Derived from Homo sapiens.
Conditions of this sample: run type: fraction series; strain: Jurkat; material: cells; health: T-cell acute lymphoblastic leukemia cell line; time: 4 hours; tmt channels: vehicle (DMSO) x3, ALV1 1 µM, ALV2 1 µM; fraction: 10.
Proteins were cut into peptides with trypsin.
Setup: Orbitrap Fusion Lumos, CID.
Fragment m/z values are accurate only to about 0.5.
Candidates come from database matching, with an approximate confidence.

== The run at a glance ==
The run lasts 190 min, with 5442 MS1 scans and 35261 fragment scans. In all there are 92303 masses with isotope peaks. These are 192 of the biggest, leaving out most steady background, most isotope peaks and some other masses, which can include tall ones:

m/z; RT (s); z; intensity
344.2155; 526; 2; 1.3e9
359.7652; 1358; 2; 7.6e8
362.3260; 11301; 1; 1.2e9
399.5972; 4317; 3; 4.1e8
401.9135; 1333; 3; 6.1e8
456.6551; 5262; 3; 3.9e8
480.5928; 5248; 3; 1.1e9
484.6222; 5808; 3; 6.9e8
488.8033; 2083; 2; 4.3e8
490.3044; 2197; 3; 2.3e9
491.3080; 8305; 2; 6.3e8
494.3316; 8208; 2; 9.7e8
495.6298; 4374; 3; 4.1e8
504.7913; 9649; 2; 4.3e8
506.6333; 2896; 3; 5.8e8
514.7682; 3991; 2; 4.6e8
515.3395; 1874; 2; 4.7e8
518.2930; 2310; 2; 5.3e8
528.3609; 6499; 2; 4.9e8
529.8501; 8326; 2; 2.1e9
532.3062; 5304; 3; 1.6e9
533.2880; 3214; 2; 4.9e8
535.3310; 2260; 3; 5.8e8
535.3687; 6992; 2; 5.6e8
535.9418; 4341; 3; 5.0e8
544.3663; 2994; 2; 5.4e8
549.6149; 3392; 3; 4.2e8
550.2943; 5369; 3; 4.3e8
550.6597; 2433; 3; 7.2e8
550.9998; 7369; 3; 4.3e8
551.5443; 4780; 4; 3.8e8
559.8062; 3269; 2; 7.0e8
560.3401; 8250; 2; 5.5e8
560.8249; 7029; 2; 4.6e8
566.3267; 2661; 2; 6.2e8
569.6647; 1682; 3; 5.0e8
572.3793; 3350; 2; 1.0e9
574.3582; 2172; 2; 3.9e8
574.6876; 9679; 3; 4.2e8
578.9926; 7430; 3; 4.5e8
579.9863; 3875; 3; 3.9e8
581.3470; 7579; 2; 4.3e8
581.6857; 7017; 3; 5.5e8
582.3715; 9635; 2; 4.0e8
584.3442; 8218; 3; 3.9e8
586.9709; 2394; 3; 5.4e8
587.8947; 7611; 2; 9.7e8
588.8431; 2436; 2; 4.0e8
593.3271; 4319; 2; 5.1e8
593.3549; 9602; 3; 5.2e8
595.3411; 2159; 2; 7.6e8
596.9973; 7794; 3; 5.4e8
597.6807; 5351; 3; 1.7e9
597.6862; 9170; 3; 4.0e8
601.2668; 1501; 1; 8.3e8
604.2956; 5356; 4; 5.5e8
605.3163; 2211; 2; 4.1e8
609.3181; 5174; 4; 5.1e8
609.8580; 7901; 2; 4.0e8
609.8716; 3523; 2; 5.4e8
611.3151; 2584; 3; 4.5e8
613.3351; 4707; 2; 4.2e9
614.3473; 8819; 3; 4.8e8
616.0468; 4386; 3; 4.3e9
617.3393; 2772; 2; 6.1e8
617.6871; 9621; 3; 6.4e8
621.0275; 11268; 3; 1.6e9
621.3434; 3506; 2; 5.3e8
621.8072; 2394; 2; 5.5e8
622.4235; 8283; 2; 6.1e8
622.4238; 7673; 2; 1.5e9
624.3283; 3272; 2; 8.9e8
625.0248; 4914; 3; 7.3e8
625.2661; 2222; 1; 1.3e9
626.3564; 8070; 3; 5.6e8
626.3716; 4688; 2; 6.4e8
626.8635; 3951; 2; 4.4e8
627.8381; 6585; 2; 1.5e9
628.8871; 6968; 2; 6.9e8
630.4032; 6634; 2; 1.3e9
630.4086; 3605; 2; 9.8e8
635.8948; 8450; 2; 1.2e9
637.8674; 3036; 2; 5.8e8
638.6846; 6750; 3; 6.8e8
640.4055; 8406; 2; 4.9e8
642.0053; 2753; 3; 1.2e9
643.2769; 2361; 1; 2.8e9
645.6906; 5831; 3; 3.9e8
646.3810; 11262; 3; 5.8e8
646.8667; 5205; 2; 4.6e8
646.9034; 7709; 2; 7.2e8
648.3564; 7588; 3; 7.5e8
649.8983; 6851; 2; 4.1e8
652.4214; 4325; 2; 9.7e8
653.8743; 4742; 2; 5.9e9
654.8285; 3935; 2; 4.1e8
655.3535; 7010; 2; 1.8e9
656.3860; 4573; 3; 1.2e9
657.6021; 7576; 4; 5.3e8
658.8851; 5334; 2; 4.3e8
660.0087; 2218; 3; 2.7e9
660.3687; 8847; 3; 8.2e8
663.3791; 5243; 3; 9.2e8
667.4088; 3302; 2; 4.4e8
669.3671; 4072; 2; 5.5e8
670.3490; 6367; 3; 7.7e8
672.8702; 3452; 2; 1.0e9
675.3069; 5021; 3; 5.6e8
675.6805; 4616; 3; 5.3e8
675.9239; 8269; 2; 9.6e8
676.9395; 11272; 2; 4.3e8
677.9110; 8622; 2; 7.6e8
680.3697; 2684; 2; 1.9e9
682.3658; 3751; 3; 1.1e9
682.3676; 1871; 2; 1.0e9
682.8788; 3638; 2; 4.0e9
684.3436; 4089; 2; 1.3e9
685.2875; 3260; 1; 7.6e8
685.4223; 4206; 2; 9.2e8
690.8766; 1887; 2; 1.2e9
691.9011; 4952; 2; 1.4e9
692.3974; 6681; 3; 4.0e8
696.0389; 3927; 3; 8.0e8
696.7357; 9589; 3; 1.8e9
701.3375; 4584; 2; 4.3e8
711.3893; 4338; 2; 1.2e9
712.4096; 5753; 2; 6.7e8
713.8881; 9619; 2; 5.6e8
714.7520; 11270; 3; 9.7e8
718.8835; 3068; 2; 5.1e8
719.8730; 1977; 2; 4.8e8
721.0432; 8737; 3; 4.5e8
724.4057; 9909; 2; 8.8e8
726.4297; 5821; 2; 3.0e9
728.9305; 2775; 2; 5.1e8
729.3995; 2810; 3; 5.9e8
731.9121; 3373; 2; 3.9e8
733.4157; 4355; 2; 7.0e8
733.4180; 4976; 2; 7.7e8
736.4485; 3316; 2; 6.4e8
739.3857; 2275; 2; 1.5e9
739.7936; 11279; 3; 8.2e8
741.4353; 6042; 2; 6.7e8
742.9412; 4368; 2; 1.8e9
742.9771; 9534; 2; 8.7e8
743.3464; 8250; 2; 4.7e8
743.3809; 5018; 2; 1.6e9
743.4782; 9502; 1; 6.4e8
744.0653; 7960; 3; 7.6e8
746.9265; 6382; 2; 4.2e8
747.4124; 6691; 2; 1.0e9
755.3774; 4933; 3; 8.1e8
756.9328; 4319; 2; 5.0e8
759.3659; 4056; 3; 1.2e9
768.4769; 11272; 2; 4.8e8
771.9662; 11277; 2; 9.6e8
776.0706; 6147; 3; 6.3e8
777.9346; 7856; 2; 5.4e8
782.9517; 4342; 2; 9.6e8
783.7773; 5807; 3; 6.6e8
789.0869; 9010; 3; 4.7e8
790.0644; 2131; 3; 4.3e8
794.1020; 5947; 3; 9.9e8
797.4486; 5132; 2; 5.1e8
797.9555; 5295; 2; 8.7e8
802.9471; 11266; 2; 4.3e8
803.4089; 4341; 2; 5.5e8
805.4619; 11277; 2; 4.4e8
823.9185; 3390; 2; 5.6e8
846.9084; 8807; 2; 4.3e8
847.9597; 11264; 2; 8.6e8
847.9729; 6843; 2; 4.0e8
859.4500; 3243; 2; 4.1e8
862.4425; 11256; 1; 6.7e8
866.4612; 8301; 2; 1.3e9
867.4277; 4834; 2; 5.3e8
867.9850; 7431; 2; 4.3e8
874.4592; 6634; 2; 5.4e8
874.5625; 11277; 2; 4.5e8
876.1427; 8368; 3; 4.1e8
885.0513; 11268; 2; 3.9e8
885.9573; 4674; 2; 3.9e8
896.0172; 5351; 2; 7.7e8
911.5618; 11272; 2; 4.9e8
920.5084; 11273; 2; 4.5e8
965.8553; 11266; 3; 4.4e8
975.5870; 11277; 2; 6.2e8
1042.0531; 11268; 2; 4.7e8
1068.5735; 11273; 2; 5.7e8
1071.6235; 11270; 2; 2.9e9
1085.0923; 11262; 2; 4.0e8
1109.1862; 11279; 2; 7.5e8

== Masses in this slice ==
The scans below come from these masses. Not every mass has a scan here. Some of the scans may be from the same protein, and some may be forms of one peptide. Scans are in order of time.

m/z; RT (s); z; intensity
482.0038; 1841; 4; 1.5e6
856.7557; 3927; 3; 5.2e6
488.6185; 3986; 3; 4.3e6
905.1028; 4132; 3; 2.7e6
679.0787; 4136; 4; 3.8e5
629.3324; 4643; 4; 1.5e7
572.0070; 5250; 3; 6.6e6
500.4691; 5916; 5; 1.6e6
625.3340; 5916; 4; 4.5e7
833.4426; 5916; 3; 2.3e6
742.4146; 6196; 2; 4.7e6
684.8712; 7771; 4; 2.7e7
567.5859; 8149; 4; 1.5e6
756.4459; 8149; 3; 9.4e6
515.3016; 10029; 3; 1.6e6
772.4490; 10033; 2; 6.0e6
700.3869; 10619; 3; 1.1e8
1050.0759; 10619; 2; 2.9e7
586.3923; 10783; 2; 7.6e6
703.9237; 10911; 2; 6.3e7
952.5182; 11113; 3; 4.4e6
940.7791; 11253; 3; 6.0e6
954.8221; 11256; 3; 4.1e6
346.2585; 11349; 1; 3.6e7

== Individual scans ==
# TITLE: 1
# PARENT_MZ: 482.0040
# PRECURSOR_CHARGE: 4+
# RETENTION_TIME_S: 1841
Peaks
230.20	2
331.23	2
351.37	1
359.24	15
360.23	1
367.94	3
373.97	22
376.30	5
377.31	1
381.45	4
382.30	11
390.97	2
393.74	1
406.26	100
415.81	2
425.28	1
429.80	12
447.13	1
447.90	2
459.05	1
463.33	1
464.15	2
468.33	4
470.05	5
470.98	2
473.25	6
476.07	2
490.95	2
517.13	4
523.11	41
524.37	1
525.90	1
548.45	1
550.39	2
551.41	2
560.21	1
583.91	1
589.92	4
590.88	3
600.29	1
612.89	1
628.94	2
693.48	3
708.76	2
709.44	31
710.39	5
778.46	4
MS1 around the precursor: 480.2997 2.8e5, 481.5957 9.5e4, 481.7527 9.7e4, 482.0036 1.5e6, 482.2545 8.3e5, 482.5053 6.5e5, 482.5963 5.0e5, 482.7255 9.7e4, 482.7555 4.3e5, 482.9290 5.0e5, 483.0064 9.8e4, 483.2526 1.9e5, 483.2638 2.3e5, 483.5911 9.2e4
Fragment assignments: 376.30 -> y1 +K[TMT6plex], 709.44 -> y4 +GEF, 490.95 -> y6^2 +RN[Deamidated], 359.24 -> b1 +[TMT6plex]-E, 473.25 -> b5^2, 406.26 -> b7^3 +RN[Deamidated], 523.11 -> y2 or y10^3, 360.23 -> b1 isotope, 377.31 -> y1 isotope, 710.39 -> y4 isotope
Proposed peptide: [TMT6plex]-EWREDRN[Deamidated]GEFK[TMT6plex] 0.80
Protein: Ubiquitin-conjugating enzyme E2 G1 (UBE2G1, P62253), if the peptide is right

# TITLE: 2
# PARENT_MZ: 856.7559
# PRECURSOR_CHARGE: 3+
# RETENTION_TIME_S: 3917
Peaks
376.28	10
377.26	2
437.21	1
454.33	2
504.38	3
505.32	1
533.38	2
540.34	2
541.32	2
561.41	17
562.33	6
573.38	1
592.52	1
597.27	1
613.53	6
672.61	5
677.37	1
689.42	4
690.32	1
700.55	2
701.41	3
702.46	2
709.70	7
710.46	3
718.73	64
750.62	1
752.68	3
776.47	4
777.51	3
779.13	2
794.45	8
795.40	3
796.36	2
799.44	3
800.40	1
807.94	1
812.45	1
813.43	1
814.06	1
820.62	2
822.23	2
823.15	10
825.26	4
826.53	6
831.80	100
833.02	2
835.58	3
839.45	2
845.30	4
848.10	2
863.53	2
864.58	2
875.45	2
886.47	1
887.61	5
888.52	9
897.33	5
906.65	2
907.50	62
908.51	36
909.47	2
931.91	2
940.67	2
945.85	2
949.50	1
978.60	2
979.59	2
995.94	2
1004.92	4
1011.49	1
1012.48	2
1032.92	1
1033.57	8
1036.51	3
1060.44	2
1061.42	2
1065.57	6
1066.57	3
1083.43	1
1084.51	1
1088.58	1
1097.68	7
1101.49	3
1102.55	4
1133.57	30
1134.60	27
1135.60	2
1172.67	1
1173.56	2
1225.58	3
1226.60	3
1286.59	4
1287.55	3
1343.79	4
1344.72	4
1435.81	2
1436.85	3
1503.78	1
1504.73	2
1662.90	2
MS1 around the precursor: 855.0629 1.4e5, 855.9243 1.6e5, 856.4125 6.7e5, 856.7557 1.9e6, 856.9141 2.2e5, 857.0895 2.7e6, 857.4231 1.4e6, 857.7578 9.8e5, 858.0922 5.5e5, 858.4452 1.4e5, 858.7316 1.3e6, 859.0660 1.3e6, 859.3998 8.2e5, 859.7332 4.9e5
Fragment assignments: 376.28 -> y1 +K[TMT6plex], 504.38 -> y2 +Q, 561.41 -> y3 +G, 689.42 -> y4 +Q, 776.47 -> y5 +S, 863.53 -> y6 +S, 1065.57 -> y8 +SD, 1225.58 -> y9 +C[Carbamidomethyl], 1435.81 -> y11 +PL, 718.73 -> y11^2, 831.80 -> y13^2 +PE, 794.45 -> b6, 907.50 -> b7 +I, 1133.57 -> b9 +PE, 1343.79 -> b11 +PL, 1503.78 -> b12 +C[Carbamidomethyl], 823.15 -> y13-NH3^2, 377.26 -> y1 isotope, 505.32 -> y2 isotope, 562.33 -> y3 isotope, 690.32 -> y4 isotope, 795.40 -> b6 isotope, 908.51 -> b7 isotope, 1066.57 -> y8 isotope, 1134.60 -> b9 isotope, 1344.72 -> b11 isotope
Proposed peptide: [TMT6plex]-SSSTSDIPEPLC[Carbamidomethyl]SDSSQGQK[TMT6plex] 0.99
Protein: Ral GTPase-activating protein subunit alpha-2 (RALGAPA2, Q2PPJ7)

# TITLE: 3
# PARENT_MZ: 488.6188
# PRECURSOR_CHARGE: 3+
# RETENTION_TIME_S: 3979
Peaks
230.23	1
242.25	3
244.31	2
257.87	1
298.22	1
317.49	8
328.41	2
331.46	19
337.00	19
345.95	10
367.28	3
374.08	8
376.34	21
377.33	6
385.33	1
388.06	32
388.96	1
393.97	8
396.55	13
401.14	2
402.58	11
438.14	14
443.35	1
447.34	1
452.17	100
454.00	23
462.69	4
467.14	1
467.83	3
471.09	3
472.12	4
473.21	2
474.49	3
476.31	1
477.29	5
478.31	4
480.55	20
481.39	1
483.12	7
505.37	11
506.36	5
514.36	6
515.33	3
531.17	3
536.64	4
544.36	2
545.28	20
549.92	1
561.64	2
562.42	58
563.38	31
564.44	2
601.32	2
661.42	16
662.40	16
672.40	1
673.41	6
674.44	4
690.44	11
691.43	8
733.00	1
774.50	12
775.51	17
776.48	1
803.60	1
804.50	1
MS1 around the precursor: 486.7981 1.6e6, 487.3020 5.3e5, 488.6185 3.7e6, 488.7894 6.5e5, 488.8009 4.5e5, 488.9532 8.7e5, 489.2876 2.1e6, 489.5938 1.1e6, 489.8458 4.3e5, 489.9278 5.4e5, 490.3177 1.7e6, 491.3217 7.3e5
Fragment assignments: 376.34 -> y1 +K[TMT6plex], 505.37 -> y2 +E, 562.42 -> y3 +G, 690.44 -> y4 +Q, 345.95 -> y4^2, 402.58 -> y5^2 +L, 367.28 -> b1 +[TMT6plex]-H, 514.36 -> b2 +F, 661.42 -> b3 +F, 331.46 -> b3^2, 774.50 -> b4 +L, 388.06 -> b4^2, 452.17 -> b5^2 +Q, 480.55 -> b6^2 +G, 673.41 -> y4-NH3, 545.28 -> b7^2 or y3-NH3, 377.33 -> y1 isotope
Proposed peptide: [TMT6plex]-HFFLQGEK[TMT6plex] 0.99
Protein: U3 small nucleolar RNA-associated protein 25 homolog (UTP25, Q68CQ4)

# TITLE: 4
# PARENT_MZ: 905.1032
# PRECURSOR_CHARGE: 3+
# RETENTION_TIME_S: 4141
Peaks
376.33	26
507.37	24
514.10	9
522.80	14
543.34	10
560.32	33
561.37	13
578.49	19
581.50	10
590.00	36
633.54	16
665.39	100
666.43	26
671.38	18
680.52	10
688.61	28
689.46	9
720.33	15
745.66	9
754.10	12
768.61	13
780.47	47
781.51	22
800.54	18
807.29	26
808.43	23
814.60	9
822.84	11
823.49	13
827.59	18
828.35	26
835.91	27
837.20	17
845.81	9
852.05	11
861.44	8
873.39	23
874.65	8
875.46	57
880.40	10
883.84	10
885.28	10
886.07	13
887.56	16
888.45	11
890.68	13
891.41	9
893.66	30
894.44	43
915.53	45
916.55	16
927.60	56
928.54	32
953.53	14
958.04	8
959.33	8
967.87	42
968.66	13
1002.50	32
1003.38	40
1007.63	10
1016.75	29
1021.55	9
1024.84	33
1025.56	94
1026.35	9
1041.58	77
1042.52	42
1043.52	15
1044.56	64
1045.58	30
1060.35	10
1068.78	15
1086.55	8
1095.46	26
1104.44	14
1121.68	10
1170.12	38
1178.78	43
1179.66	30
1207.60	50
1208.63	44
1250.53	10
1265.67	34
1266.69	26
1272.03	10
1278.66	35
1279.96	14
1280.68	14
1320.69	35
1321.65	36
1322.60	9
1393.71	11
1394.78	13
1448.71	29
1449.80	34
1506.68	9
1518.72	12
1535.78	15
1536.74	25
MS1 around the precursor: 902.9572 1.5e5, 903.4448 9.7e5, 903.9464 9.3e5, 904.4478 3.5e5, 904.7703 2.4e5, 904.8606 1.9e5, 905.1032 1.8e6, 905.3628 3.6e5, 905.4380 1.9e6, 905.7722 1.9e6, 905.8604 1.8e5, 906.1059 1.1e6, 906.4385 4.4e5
Fragment assignments: 376.33 -> y1 +K[TMT6plex], 507.37 -> y2 +M, 578.49 -> y3 +A, 665.39 -> y4 +S, 780.47 -> y5 +D, 927.60 -> y6 +F, 1041.58 -> y7 +N, 590.00 -> y8^2 +H, 1265.67 -> y9 +S, 633.54 -> y9^2, 1393.71 -> y10 +Q, 754.10 -> y11^2 +I, 1121.68 -> y17^2, 543.34 -> b3 +[TMT6plex]-QNA, 671.38 -> b4 +Q, 800.54 -> b5 +E, 915.53 -> b6 +D, 1044.56 -> b7 +E, 1207.60 -> b8 +Y, 1320.69 -> b9 +I, 1448.71 -> b10 +Q, 1535.78 -> b11 +S, 768.61 -> b11^2, 837.20 -> b12^2 +H, 967.87 -> b14^2 +NF, 1024.84 -> b15^2 +D, 1068.78 -> b16^2 +S, 560.32 -> y3-H2O, 1178.78 -> y18^2 or y8, 666.43 -> y4 isotope, 781.51 -> y5 isotope, 916.55 -> b6 isotope, 928.54 -> y6 isotope, 1042.52 -> y7 isotope, 1045.58 -> b7 isotope, 1208.63 -> b8 isotope, 1266.69 -> y9 isotope, 1321.65 -> b9 isotope
Proposed peptide: [TMT6plex]-QNAQEDEYIQSHNFDSAMK[TMT6plex] 0.99
Protein: Ral GTPase-activating protein subunit alpha-2 (RALGAPA2, Q2PPJ7)

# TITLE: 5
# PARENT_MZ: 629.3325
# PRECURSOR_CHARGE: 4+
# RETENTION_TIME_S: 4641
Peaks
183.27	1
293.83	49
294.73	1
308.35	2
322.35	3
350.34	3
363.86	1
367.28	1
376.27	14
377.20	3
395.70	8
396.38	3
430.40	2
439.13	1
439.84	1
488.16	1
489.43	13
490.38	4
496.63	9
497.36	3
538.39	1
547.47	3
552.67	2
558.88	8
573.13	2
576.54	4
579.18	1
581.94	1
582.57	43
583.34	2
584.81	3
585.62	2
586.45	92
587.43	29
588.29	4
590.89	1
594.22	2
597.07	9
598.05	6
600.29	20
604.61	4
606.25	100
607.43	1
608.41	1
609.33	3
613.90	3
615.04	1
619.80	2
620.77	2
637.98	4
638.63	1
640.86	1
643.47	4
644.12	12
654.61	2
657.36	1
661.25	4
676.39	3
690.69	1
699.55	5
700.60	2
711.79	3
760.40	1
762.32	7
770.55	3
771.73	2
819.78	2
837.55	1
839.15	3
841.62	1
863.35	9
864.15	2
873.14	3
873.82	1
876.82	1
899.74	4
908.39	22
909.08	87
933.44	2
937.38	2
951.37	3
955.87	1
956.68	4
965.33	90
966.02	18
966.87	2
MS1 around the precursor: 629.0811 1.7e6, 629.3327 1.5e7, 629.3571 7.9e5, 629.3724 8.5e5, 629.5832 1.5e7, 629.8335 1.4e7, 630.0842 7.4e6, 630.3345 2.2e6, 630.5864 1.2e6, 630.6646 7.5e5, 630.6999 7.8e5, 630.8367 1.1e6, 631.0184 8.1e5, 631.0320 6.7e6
Fragment assignments: 376.27 -> y1 +K[TMT6plex], 489.43 -> y2 +L, 586.45 -> y3 +P, 293.83 -> y3^2, 699.55 -> y4 +I, 350.34 -> y4^2, 770.55 -> y5 +A, 863.35 -> y14^2, 643.47 -> b3 +[TMT6plex]-HEF, 322.35 -> b3^2, 395.70 -> b4^2 +M[Oxidation], 496.63 -> b6^2 +SD, 558.88 -> b12^3, 873.14 -> b13^2 +A, 582.57 -> b13^3, 908.39 -> b14^2 +A, 606.25 -> b14^3, 965.33 -> b15^2 +I, 644.12 -> b15^3, 600.29 -> b14-H2O^3 or b14-NH3^3, 377.20 -> y1 isotope, 490.38 -> y2 isotope, 587.43 -> y3 isotope, 700.60 -> y4 isotope, 771.73 -> y5 isotope
Proposed peptide: [TMT6plex]-HEFM[Oxidation]SDTNLSEHAAIPLK[TMT6plex] 0.99
Protein: Dedicator of cytokinesis protein 2 (DOCK2, Q92608)

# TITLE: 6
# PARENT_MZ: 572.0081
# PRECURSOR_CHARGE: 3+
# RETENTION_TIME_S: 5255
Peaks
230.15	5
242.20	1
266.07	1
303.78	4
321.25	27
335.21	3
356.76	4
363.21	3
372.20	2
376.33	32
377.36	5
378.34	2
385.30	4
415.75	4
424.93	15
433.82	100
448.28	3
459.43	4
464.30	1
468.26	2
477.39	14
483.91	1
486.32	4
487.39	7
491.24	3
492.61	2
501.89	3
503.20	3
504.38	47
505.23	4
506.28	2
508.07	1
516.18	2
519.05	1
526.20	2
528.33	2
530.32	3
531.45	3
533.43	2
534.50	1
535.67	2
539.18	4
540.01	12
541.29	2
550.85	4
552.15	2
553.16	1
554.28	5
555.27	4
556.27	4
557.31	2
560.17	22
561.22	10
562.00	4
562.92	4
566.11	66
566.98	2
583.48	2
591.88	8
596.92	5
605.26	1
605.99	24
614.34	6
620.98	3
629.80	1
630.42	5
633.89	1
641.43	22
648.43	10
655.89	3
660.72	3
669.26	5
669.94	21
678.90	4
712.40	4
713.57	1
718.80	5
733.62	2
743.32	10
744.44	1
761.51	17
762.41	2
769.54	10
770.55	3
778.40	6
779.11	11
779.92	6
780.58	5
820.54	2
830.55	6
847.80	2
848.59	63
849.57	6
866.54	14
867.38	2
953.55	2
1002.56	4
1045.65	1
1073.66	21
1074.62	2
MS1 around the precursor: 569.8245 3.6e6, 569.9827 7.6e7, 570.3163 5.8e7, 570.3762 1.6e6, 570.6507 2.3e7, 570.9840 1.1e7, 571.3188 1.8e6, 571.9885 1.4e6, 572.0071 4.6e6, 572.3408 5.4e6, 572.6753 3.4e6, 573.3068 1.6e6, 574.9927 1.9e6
Fragment assignments: 376.33 -> y1 +K[TMT6plex], 504.38 -> y2 +Q, 641.43 -> y3 +H, 321.25 -> y3^2, 712.40 -> y4 +A, 769.54 -> y5 +G, 866.54 -> y6 +P, 433.82 -> y6^2, 477.39 -> y7^2 +S, 448.28 -> b2 +[TMT6plex]-FA, 648.43 -> b4 +LS, 761.51 -> b5 +L, 848.59 -> b6 +S, 424.93 -> b6^2, 1002.56 -> b8 +PG, 501.89 -> b8^2, 1073.66 -> b9 +A, 605.99 -> b10^2 +H, 486.32 -> y2-H2O, 487.39 -> y2-NH3, 630.42 -> b4-H2O, 830.55 -> b6-H2O, 566.11 -> p-H2O^3, 505.23 -> y2 isotope, 713.57 -> y4 isotope, 762.41 -> b5 isotope, 770.55 -> y5 isotope, 849.57 -> b6 isotope, 867.38 -> y6 isotope, 1074.62 -> b9 isotope
Proposed peptide: [TMT6plex]-FALSLSPGAHQK[TMT6plex] 0.99
Protein: Myeloid differentiation primary response protein MyD88 (MYD88, Q99836)

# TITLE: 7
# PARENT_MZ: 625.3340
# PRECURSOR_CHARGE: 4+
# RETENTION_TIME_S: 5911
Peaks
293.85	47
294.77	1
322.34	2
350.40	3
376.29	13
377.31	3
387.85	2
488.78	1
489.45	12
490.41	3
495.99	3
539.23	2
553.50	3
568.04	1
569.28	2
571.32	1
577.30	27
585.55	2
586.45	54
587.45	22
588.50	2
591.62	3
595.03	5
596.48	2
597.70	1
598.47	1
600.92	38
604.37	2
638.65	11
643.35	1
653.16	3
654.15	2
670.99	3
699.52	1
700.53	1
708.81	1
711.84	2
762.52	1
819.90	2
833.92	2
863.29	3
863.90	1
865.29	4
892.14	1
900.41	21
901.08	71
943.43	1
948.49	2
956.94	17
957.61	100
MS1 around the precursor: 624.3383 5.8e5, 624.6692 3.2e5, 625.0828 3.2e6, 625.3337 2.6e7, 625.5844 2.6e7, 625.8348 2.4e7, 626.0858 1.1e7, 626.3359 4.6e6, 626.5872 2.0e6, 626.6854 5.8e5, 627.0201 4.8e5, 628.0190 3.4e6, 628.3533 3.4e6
Compared with scan 5, this peptide measures about 15.99 Da lighter. Recurring here: that scan's b3^2, y1, y2, y3, y3^2, y4^2 and y14^2. Moved by the same mass, divided by the ion's charge: that scan's b12^3 to 553.50, b13^2 to 865.29, b13^3 to 577.30, b14^2 to 900.41, b14^3 to 600.92.
Fragment assignments: 376.29 -> y1 +K[TMT6plex], 489.45 -> y2 +L, 586.45 -> y3 +P, 293.85 -> y3^2, 350.40 -> y4^2 +I, 863.29 -> y14^2, 322.34 -> b3^2 +[TMT6plex]-HEF, 596.48 -> b8^2, 653.16 -> b9^2 +L, 553.50 -> b12^3 +SEH, 865.29 -> b13^2 +A, 577.30 -> b13^3, 900.41 -> b14^2 +A, 600.92 -> b14^3, 956.94 -> b15^2 +I, 638.65 -> b15^3, 377.31 -> y1 isotope, 490.41 -> y2 isotope, 587.45 -> y3 isotope
Proposed peptide: [TMT6plex]-HEFMSDTNLSEHAAIPLK[TMT6plex] 0.99
Protein: Dedicator of cytokinesis protein 2 (DOCK2, Q92608)

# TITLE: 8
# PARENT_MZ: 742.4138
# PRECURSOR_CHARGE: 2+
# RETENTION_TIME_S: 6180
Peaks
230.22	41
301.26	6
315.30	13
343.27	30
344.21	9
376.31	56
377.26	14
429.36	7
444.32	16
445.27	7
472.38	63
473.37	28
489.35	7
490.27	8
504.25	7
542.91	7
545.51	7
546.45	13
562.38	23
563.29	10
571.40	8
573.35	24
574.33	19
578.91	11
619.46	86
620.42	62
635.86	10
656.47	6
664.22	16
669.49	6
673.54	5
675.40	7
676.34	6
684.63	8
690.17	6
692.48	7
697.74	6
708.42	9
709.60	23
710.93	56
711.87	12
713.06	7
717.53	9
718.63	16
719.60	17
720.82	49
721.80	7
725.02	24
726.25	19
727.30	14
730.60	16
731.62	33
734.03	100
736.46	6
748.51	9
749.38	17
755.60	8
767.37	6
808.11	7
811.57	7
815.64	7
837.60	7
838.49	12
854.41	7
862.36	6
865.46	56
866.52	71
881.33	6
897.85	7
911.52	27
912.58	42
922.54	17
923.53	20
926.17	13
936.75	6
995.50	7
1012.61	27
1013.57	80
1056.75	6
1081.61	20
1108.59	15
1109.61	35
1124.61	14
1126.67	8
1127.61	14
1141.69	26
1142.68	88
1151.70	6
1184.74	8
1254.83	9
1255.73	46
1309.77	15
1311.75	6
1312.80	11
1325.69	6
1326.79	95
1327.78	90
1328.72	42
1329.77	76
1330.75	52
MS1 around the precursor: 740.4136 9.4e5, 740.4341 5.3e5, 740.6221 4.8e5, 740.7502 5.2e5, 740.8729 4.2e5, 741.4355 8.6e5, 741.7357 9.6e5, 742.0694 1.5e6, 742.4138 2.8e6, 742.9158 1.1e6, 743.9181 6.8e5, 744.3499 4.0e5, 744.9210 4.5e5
Fragment assignments: 376.31 -> y1 +K[TMT6plex], 562.38 -> y2 +W, 619.46 -> y3 +G, 748.51 -> y4 +E, 911.52 -> y5 +Y, 1012.61 -> y6 +T, 1141.69 -> y7 +E, 571.40 -> y7^2, 343.27 -> b1 +[TMT6plex]-L, 472.38 -> b2 +E, 573.35 -> b3 +T, 736.46 -> b4 +Y, 865.46 -> b5 +E, 922.54 -> b6 +G, 1108.59 -> b7 +W, 995.50 -> y6-NH3, 1124.61 -> y7-NH3, 315.30 -> a1, 444.32 -> a2, 708.42 -> a4, 377.26 -> y1 isotope, 563.29 -> y2 isotope
Proposed peptide: [TMT6plex]-LETYEGWK[TMT6plex] 0.99
Protein: Secretion-regulating guanine nucleotide exchange factor (SERGEF, Q9UGK8)

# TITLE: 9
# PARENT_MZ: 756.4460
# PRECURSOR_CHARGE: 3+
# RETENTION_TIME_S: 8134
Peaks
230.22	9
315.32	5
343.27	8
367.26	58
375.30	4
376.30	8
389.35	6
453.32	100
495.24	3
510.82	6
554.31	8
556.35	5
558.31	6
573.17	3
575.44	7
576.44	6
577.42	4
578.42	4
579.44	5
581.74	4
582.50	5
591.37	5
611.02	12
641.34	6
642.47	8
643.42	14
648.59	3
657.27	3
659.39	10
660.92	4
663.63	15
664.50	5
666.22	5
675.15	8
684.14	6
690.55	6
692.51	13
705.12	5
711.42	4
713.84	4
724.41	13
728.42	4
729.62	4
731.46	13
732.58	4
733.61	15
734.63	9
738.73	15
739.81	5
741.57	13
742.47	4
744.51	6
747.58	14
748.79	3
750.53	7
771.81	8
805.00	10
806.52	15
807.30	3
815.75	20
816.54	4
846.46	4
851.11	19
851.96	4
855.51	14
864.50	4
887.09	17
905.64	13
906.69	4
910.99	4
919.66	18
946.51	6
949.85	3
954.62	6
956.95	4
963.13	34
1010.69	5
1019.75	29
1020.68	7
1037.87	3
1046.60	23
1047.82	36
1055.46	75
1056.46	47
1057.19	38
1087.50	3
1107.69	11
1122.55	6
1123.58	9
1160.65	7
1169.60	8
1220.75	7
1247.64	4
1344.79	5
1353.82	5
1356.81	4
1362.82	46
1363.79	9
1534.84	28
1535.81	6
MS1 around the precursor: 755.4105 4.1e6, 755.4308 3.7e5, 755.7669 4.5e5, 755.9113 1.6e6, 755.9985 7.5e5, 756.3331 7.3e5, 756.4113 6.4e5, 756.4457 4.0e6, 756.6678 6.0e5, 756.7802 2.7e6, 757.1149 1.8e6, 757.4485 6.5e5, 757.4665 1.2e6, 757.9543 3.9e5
Fragment assignments: 376.30 -> y1 +K[TMT6plex], 733.61 -> y2 +K[TMT6plex], 367.26 -> y2^2, 905.64 -> y4 +GD, 453.32 -> y4^2, 1107.69 -> y6 +SD, 1220.75 -> y7 +L, 611.02 -> y7^2, 675.15 -> y8^2 +Q, 731.46 -> y9^2 +L, 805.00 -> y10^2 +F, 855.51 -> y11^2 +T, 963.13 -> y13^2 +SQ, 343.27 -> b1 +[TMT6plex]-L, 558.31 -> b3 +SQ, 659.39 -> b4 +T, 806.52 -> b5 +F, 1047.82 -> b7 +LQ, 1160.65 -> b8 +L, 1362.82 -> b10 +SD, 1534.84 -> b12 +GD, 1344.79 -> b10-H2O, 315.32 -> a1, 919.66 -> b6 or y12^2, 906.69 -> y4 isotope, 1363.79 -> b10 isotope, 1535.81 -> b12 isotope
Proposed peptide: [TMT6plex]-LSQTFLQLSDGDK[TMT6plex]K[TMT6plex] 0.99
Protein: Dedicator of cytokinesis protein 2 (DOCK2, Q92608)

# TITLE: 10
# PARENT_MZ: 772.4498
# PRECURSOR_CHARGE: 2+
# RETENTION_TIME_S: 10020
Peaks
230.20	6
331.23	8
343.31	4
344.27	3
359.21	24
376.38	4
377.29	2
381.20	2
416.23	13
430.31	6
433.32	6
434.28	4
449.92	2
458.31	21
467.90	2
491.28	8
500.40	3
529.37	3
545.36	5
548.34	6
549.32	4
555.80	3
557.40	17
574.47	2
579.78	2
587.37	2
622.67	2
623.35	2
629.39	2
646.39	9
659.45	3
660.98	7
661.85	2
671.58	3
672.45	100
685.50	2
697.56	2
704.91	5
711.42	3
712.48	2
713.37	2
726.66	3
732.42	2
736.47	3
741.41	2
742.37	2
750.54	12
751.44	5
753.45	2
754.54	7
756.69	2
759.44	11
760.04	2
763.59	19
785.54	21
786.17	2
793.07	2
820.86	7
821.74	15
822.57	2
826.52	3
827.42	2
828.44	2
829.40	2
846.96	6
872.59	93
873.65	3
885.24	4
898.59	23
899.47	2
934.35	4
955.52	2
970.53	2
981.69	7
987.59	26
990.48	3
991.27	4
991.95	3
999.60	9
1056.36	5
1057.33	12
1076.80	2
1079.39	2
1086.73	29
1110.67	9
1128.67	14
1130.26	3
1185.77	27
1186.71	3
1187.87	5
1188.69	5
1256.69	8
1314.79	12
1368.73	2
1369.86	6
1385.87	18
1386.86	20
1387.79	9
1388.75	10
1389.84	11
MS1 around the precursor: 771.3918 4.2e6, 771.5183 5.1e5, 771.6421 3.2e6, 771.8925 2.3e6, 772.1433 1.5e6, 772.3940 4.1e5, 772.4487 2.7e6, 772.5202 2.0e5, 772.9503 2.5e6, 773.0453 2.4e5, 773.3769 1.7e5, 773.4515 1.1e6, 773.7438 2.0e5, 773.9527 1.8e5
Fragment assignments: 416.23 -> y3 +QLR, 545.36 -> y4 +E, 646.39 -> y5 +T, 759.44 -> y6 +L, 872.59 -> y7 +I, 987.59 -> y8 +D, 1086.73 -> y9 +V, 1185.77 -> y10 +V, 359.21 -> b1 +[TMT6plex]-E, 458.31 -> b2 +V, 557.40 -> b3 +V, 672.45 -> b4 +D, 785.54 -> b5 +I, 898.59 -> b6 +L, 999.60 -> b7 +T, 1128.67 -> b8 +E, 1256.69 -> b9 +Q, 1369.86 -> b10 +L, 741.41 -> y6-H2O, 970.53 -> y8-NH3, 981.69 -> b7-H2O, 1110.67 -> b8-H2O, 331.23 -> a1, 430.31 -> a2, 529.37 -> a3, 763.59 -> p-H2O^2, 873.65 -> y7 isotope, 899.47 -> b6 isotope, 1186.71 -> y10 isotope
Proposed peptide: [TMT6plex]-EVVDILTEQLR 0.99
Protein: UL16-binding protein 2 (ULBP2, Q9BZM5)

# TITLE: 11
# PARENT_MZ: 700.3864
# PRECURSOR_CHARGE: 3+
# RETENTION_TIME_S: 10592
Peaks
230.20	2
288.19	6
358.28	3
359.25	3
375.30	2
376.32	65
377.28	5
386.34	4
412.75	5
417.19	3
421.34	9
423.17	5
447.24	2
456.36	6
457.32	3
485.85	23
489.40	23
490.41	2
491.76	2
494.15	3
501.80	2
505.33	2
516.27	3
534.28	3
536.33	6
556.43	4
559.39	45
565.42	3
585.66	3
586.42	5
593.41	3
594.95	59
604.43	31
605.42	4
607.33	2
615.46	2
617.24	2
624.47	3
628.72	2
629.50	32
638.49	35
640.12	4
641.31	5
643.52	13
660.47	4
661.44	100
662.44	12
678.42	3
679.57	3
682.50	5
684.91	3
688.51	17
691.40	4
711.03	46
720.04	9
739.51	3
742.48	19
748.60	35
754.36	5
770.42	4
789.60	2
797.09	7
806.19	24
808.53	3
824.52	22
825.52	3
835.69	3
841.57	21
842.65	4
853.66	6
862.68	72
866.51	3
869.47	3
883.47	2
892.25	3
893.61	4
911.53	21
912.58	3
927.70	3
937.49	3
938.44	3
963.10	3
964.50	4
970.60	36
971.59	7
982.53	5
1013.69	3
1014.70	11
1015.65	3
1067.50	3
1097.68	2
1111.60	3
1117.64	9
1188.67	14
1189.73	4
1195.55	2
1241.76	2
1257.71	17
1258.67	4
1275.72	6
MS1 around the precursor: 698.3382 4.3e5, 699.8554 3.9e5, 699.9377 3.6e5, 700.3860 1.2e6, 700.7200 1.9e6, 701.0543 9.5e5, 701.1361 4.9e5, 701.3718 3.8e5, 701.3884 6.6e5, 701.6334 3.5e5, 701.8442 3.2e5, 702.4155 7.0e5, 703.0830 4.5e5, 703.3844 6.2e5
Fragment assignments: 376.32 -> y1 +K[TMT6plex], 489.40 -> y2 +L, 604.43 -> y3 +D, 661.44 -> y4 +G, 824.52 -> y5 +Y, 911.53 -> y6 +S, 982.53 -> y7 +A, 565.42 -> y8^2 +F, 742.48 -> b5, 841.57 -> b6 +V, 421.34 -> b6^2, 970.60 -> b7 +E, 485.85 -> b7^2, 1117.64 -> b8 +F, 559.39 -> b8^2, 1188.67 -> b9 +A, 594.95 -> b9^2, 1275.72 -> b10 +S, 638.49 -> b10^2, 748.60 -> b12^2 +YG, 806.19 -> b13^2 +D, 862.68 -> b14^2 +L, 358.28 -> y1-H2O, 1257.71 -> b10-H2O, 629.50 -> b10-H2O^2, 711.03 -> b11-H2O^2, 643.52 -> b4 or y4-H2O, 720.04 -> b11^2 or y11-H2O^2, 377.28 -> y1 isotope, 490.41 -> y2 isotope, 605.42 -> y3 isotope, 662.44 -> y4 isotope, 825.52 -> y5 isotope, 842.65 -> b6 isotope, 912.58 -> y6 isotope, 971.59 -> b7 isotope, 1189.73 -> b9 isotope
Proposed peptide: [TMT6plex]-LNEGVVEFASYGDLK[TMT6plex] 0.99
Protein: Serine/arginine-rich splicing factor 5 (SRSF5, Q13243)

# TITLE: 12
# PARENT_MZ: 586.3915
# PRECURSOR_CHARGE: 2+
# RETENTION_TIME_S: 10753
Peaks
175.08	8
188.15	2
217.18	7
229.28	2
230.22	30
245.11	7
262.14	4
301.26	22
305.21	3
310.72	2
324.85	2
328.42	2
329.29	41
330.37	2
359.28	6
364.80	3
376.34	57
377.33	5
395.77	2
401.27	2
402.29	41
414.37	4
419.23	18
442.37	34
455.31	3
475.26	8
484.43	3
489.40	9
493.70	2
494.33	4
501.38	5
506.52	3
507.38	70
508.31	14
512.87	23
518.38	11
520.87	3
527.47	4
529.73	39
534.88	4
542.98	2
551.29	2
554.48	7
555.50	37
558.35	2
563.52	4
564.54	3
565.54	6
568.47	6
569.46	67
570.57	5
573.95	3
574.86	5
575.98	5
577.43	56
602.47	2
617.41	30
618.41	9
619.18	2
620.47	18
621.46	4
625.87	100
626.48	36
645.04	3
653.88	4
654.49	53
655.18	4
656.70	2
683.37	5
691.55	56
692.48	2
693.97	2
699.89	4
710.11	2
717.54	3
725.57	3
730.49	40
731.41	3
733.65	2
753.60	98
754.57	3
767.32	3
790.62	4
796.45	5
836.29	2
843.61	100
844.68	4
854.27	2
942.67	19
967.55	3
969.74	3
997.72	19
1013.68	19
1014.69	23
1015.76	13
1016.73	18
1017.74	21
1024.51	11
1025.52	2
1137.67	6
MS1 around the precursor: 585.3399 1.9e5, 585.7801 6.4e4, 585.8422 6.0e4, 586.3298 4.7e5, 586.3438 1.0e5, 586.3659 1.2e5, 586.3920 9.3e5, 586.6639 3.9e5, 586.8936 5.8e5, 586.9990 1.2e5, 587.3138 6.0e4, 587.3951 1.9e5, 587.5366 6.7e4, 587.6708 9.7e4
Fragment assignments: 175.08 -> y1 +R, 419.23 -> y3 +PF, 518.38 -> y4 +V, 617.41 -> y5 +V, 730.49 -> y6 +I, 843.61 -> y7 +L, 329.29 -> b1 +[TMT6plex]-V, 442.37 -> b2 +L, 555.50 -> b3 +I, 654.49 -> b4 +V, 753.60 -> b5 +V, 997.72 -> b7 +PF, 305.21 -> y2-NH3, 401.27 -> y3-H2O, 402.29 -> y3-NH3, 501.38 -> y4-NH3, 301.26 -> a1, 414.37 -> a2, 527.47 -> a3, 725.57 -> a5, 969.74 -> a7, 577.43 -> p-H2O^2, 618.41 -> y5 isotope, 731.41 -> y6 isotope, 754.57 -> b5 isotope, 844.68 -> y7 isotope
Proposed peptide: [TMT6plex]-VLIVVPFR 0.99
Protein: U3 small nucleolar RNA-associated protein 25 homolog (UTP25, Q68CQ4)

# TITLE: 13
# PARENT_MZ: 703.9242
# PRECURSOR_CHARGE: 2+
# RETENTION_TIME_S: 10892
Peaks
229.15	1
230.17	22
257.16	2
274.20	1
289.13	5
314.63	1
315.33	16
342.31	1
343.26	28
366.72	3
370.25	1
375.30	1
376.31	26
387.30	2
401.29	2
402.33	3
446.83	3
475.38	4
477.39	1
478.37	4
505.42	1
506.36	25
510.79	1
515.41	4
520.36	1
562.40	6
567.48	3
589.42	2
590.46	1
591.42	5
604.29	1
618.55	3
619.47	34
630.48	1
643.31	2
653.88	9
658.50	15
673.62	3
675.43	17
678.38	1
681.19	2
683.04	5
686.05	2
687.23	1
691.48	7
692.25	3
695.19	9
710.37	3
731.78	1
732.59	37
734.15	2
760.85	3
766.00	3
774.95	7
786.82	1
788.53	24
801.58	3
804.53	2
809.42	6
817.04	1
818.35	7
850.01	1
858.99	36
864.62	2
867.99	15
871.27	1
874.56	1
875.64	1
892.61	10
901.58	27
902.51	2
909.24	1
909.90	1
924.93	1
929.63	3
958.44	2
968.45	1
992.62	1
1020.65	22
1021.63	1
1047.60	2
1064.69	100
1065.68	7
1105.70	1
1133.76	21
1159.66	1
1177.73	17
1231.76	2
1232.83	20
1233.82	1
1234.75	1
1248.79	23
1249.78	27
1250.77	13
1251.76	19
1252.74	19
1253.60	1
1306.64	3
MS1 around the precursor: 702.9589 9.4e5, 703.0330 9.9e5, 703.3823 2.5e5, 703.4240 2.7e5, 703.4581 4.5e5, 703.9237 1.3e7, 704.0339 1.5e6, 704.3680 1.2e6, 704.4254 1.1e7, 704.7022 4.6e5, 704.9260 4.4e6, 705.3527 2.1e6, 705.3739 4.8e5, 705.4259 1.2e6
Fragment assignments: 515.41 -> y4, 675.43 -> y5 +C[Carbamidomethyl], 788.53 -> y6 +I, 901.58 -> y7 +L, 1064.69 -> y8 +Y, 343.26 -> b1 +[TMT6plex]-I, 506.36 -> b2 +Y, 619.47 -> b3 +L, 732.59 -> b4 +I, 892.61 -> b5 +C[Carbamidomethyl], 1020.65 -> b6 +Q, 1133.76 -> b7 +I, 1232.83 -> b8 +V, 257.16 -> y2-NH3, 658.50 -> y5-NH3, 315.33 -> a1, 478.37 -> a2, 591.42 -> a3, 695.19 -> p-H2O^2, 902.51 -> y7 isotope, 1021.63 -> b6 isotope, 1065.68 -> y8 isotope, 1233.82 -> b8 isotope
Proposed peptide: [TMT6plex]-IYLIC[Carbamidomethyl]QIVR 0.99
Protein: Dedicator of cytokinesis protein 2 (DOCK2, Q92608)

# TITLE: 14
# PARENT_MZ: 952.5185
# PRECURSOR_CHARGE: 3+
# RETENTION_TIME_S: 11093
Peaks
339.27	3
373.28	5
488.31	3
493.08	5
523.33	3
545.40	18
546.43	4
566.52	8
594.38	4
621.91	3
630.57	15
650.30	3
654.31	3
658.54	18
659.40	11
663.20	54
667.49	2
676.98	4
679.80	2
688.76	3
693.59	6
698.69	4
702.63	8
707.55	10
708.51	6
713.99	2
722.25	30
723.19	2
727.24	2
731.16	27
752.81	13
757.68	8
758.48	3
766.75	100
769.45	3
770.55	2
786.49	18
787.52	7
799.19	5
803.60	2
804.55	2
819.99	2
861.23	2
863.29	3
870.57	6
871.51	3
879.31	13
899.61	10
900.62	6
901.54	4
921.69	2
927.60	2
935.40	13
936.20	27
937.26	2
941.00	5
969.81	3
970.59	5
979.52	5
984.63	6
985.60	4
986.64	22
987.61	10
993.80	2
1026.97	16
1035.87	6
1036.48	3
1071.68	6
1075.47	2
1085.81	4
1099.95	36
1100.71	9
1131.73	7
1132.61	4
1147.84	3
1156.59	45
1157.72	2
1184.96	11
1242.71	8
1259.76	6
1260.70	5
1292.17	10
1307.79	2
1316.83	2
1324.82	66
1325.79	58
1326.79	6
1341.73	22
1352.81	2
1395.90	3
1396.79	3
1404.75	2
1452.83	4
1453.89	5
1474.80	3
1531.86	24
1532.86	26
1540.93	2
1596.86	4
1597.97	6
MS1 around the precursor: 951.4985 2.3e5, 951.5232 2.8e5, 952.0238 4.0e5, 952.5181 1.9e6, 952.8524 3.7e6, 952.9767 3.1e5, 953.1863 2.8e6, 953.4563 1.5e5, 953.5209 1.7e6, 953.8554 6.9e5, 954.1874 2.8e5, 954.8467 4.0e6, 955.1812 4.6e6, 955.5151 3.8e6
Fragment assignments: 373.28 -> y3 +VVR, 488.31 -> y4 +D, 545.40 -> y5 +G, 658.54 -> y6 +I, 786.49 -> y7 +Q, 899.61 -> y8 +L, 986.64 -> y9 +S, 1324.82 -> y12 +PQL, 663.20 -> y12^2, 1395.90 -> y13 +A, 698.69 -> y13^2, 1452.83 -> y14 +G, 1596.86 -> y16 +GS, 799.19 -> y16^2, 863.29 -> y17^2 +Q, 993.80 -> y19^2 +NF, 523.33 -> b3 +[TMT6plex]-HGV, 594.38 -> b4 +A, 707.55 -> b5 +I, 870.57 -> b6 +Y, 984.63 -> b7 +N, 1259.76 -> b9 +FQ, 630.57 -> b9^2, 1316.83 -> b10 +G, 731.16 -> b12^2 +SG, 1531.86 -> b13 +A, 766.75 -> b13^2, 879.31 -> b15^2 +PQ, 935.40 -> b16^2 +L, 1099.95 -> b19^2 +SLQ, 1156.59 -> b20^2 +I, 1184.96 -> b21^2 +G, 1292.17 -> b23^2 +DV, 769.45 -> y7-NH3, 1307.79 -> y12-NH3, 722.25 -> b12-H2O^2, 339.27 -> a1, 566.52 -> b8^2 or a4, 1026.97 -> b18-H2O^2 or b18-NH3^2, 546.43 -> y5 isotope, 708.51 -> b5 isotope, 787.52 -> y7 isotope, 871.51 -> b6 isotope, 900.62 -> y8 isotope, 985.60 -> b7 isotope, 987.61 -> y9 isotope, 1260.70 -> b9 isotope, 1325.79 -> y12 isotope, 1396.79 -> y13 isotope, 1532.86 -> b13 isotope
Proposed peptide: [TMT6plex]-HGVAIYNFQGSGAPQLSLQIGDVVR 0.99
Protein: Dedicator of cytokinesis protein 2 (DOCK2, Q92608)

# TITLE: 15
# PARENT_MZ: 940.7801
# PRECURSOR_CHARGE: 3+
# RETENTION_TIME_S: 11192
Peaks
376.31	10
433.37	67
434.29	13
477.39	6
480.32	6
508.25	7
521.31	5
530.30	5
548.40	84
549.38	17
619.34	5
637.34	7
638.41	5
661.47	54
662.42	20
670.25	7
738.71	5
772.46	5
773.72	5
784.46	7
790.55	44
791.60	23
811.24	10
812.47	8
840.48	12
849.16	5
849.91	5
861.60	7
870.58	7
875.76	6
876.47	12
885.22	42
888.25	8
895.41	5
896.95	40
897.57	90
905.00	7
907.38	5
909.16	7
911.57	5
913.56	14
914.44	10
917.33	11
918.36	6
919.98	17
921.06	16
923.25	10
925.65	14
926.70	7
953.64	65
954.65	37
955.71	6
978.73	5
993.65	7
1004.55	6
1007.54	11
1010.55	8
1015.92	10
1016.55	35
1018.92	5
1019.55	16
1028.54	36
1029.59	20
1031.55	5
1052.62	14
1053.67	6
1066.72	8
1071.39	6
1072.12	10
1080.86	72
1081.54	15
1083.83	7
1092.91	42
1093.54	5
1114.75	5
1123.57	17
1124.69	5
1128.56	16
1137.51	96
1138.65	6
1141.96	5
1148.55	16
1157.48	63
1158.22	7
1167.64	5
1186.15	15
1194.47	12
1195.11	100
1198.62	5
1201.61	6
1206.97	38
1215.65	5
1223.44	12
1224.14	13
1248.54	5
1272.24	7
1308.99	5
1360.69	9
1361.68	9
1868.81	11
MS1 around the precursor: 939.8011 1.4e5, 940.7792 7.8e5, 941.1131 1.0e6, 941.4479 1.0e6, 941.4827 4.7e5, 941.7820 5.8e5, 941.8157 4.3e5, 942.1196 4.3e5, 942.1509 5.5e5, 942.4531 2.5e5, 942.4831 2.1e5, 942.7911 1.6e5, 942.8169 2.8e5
Fragment assignments: 376.31 -> y1 +K[TMT6plex], 433.37 -> y2 +G, 548.40 -> y3 +D, 661.47 -> y4 +L, 790.55 -> y5 +E, 953.64 -> y6 +Y, 477.39 -> y6^2, 1052.62 -> y7 +V, 1123.57 -> y8 +A, 896.95 -> y14^2, 1092.91 -> y17^2 +FED, 1157.48 -> y18^2 +E, 1206.97 -> y19^2 +V, 508.25 -> b5, 637.34 -> b6 +E, 784.46 -> b7 +F, 913.56 -> b8 +E, 1028.54 -> b9 +D, 885.22 -> b16^2, 1015.92 -> b18^2 +VY, 1080.86 -> b19^2 +E, 1194.47 -> b21^2 +LD, 1223.44 -> b22^2 +G, 530.30 -> y3-H2O, 619.34 -> b6-H2O, 895.41 -> b8-H2O, 925.65 -> b17-H2O^2, 480.32 -> a5, 434.29 -> y2 isotope, 549.38 -> y3 isotope, 662.42 -> y4 isotope, 791.60 -> y5 isotope, 914.44 -> b8 isotope, 1029.59 -> b9 isotope, 1053.67 -> y7 isotope, 1124.69 -> y8 isotope
Proposed peptide: GFGFVEFEDPRDADDAVYELDGK[TMT6plex] 0.99
Protein: Serine/arginine-rich splicing factor 5 (SRSF5, Q13243)

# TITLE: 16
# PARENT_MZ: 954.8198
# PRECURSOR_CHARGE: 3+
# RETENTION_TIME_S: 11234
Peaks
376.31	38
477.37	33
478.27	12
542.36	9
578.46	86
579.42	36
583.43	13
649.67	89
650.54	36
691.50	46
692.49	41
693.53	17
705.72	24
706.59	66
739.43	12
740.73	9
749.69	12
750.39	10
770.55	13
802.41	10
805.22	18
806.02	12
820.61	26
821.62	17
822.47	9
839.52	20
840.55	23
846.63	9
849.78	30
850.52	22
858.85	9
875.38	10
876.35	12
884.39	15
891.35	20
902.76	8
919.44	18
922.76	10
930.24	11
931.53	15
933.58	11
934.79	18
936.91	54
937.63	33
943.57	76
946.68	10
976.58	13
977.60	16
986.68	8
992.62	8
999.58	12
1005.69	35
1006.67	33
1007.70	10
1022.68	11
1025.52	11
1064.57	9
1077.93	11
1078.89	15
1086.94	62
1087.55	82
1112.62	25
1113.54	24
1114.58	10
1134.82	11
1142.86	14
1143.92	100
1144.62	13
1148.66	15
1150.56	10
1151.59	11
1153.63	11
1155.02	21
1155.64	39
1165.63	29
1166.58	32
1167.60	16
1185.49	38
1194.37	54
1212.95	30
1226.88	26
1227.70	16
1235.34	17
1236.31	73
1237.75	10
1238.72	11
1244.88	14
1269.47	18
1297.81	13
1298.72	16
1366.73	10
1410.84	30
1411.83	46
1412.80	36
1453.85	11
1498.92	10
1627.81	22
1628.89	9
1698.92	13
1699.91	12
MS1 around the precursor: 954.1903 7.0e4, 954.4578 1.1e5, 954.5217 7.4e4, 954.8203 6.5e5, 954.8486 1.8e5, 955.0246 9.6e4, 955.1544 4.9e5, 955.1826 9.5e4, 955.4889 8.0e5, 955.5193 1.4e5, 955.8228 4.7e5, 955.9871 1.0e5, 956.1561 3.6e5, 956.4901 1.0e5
Fragment assignments: 376.31 -> y1 +K[TMT6plex], 477.37 -> y2 +T, 578.46 -> y3 +T, 691.50 -> y4 +I, 820.61 -> y5 +E, 1005.69 -> y7 +GQ, 1165.63 -> y8 +C[Carbamidomethyl], 583.43 -> y8^2, 876.35 -> y14^2, 1142.86 -> y18^2, 839.52 -> b5, 999.58 -> b6 +C[Carbamidomethyl], 1112.62 -> b7 +I, 1297.81 -> b9 +NA, 1410.84 -> b10 +L, 749.69 -> b11^2 +S, 849.78 -> b13^2 +EA, 1086.94 -> b17^2, 1148.66 -> y8-NH3, 840.55 -> b13-H2O^2, 821.62 -> y5 isotope
Proposed peptide: [TMT6plex]-M[Oxidation]TTLFC[Carbamidomethyl]INALSEAC[Carbamidomethyl]GQEITTK[TMT6plex] 0.99
Protein: Serine/threonine-protein phosphatase 2A 65 kDa regulatory subunit A beta isoform (PPP2R1B, P30154)

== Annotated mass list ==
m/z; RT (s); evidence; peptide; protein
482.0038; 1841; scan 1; [TMT6plex]-EWREDRN[Deamidated]GEFK[TMT6plex] (uncertain); UBE2G1, if the peptide is right
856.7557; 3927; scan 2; [TMT6plex]-SSSTSDIPEPLC[Carbamidomethyl]SDSSQGQK[TMT6plex]; RALGAPA2
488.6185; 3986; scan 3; [TMT6plex]-HFFLQGEK[TMT6plex]; UTP25
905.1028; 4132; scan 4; [TMT6plex]-QNAQEDEYIQSHNFDSAMK[TMT6plex]; RALGAPA2
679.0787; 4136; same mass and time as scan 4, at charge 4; [TMT6plex]-QNAQEDEYIQSHNFDSAMK[TMT6plex]; RALGAPA2
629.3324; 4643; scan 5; [TMT6plex]-HEFM[Oxidation]SDTNLSEHAAIPLK[TMT6plex]; DOCK2
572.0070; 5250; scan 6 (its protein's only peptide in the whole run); [TMT6plex]-FALSLSPGAHQK[TMT6plex]; MYD88 (rests on one peptide)
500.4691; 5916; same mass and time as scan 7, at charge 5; [TMT6plex]-HEFMSDTNLSEHAAIPLK[TMT6plex]; DOCK2
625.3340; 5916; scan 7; [TMT6plex]-HEFMSDTNLSEHAAIPLK[TMT6plex]; DOCK2
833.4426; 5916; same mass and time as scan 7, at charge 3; [TMT6plex]-HEFMSDTNLSEHAAIPLK[TMT6plex]; DOCK2
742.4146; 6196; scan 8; [TMT6plex]-LETYEGWK[TMT6plex]; SERGEF
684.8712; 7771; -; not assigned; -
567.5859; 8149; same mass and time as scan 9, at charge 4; [TMT6plex]-LSQTFLQLSDGDK[TMT6plex]K[TMT6plex]; DOCK2
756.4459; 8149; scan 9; [TMT6plex]-LSQTFLQLSDGDK[TMT6plex]K[TMT6plex]; DOCK2
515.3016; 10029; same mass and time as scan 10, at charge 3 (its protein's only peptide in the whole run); [TMT6plex]-EVVDILTEQLR; ULBP2 (rests on one peptide)
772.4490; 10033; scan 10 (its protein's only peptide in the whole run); [TMT6plex]-EVVDILTEQLR; ULBP2 (rests on one peptide)
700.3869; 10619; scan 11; [TMT6plex]-LNEGVVEFASYGDLK[TMT6plex]; SRSF5
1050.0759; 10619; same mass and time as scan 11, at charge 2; [TMT6plex]-LNEGVVEFASYGDLK[TMT6plex]; SRSF5
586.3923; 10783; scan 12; [TMT6plex]-VLIVVPFR; UTP25
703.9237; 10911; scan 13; [TMT6plex]-IYLIC[Carbamidomethyl]QIVR; DOCK2
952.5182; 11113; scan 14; [TMT6plex]-HGVAIYNFQGSGAPQLSLQIGDVVR; DOCK2
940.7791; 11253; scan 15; GFGFVEFEDPRDADDAVYELDGK[TMT6plex]; SRSF5
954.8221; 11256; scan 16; [TMT6plex]-M[Oxidation]TTLFC[Carbamidomethyl]INALSEAC[Carbamidomethyl]GQEITTK[TMT6plex]; PPP2R1B
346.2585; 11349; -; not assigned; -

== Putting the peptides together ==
- Scans 2 and 4: 2 peptides of Ral GTPase-activating protein subunit alpha-2 (RALGAPA2, Q2PPJ7). These scans cover residues 764-783 and 1567-1585 of its 1873 residues.
- Scans 3 and 12: 2 peptides of U3 small nucleolar RNA-associated protein 25 homolog (UTP25, Q68CQ4). These scans cover residues 355-362 and 655-662 of its 756 residues.
- Scans 5, 7, 9, 13 and 14: 4 peptides of Dedicator of cytokinesis protein 2 (DOCK2, Q92608). These scans cover residues 12-36, 293-301, 1727-1744 and 1783-1796 of its 1830 residues.
- Scans 11 and 15: 2 peptides of Serine/arginine-rich splicing factor 5 (SRSF5, Q13243). These scans cover residues 38-60 and 144-158 of its 272 residues.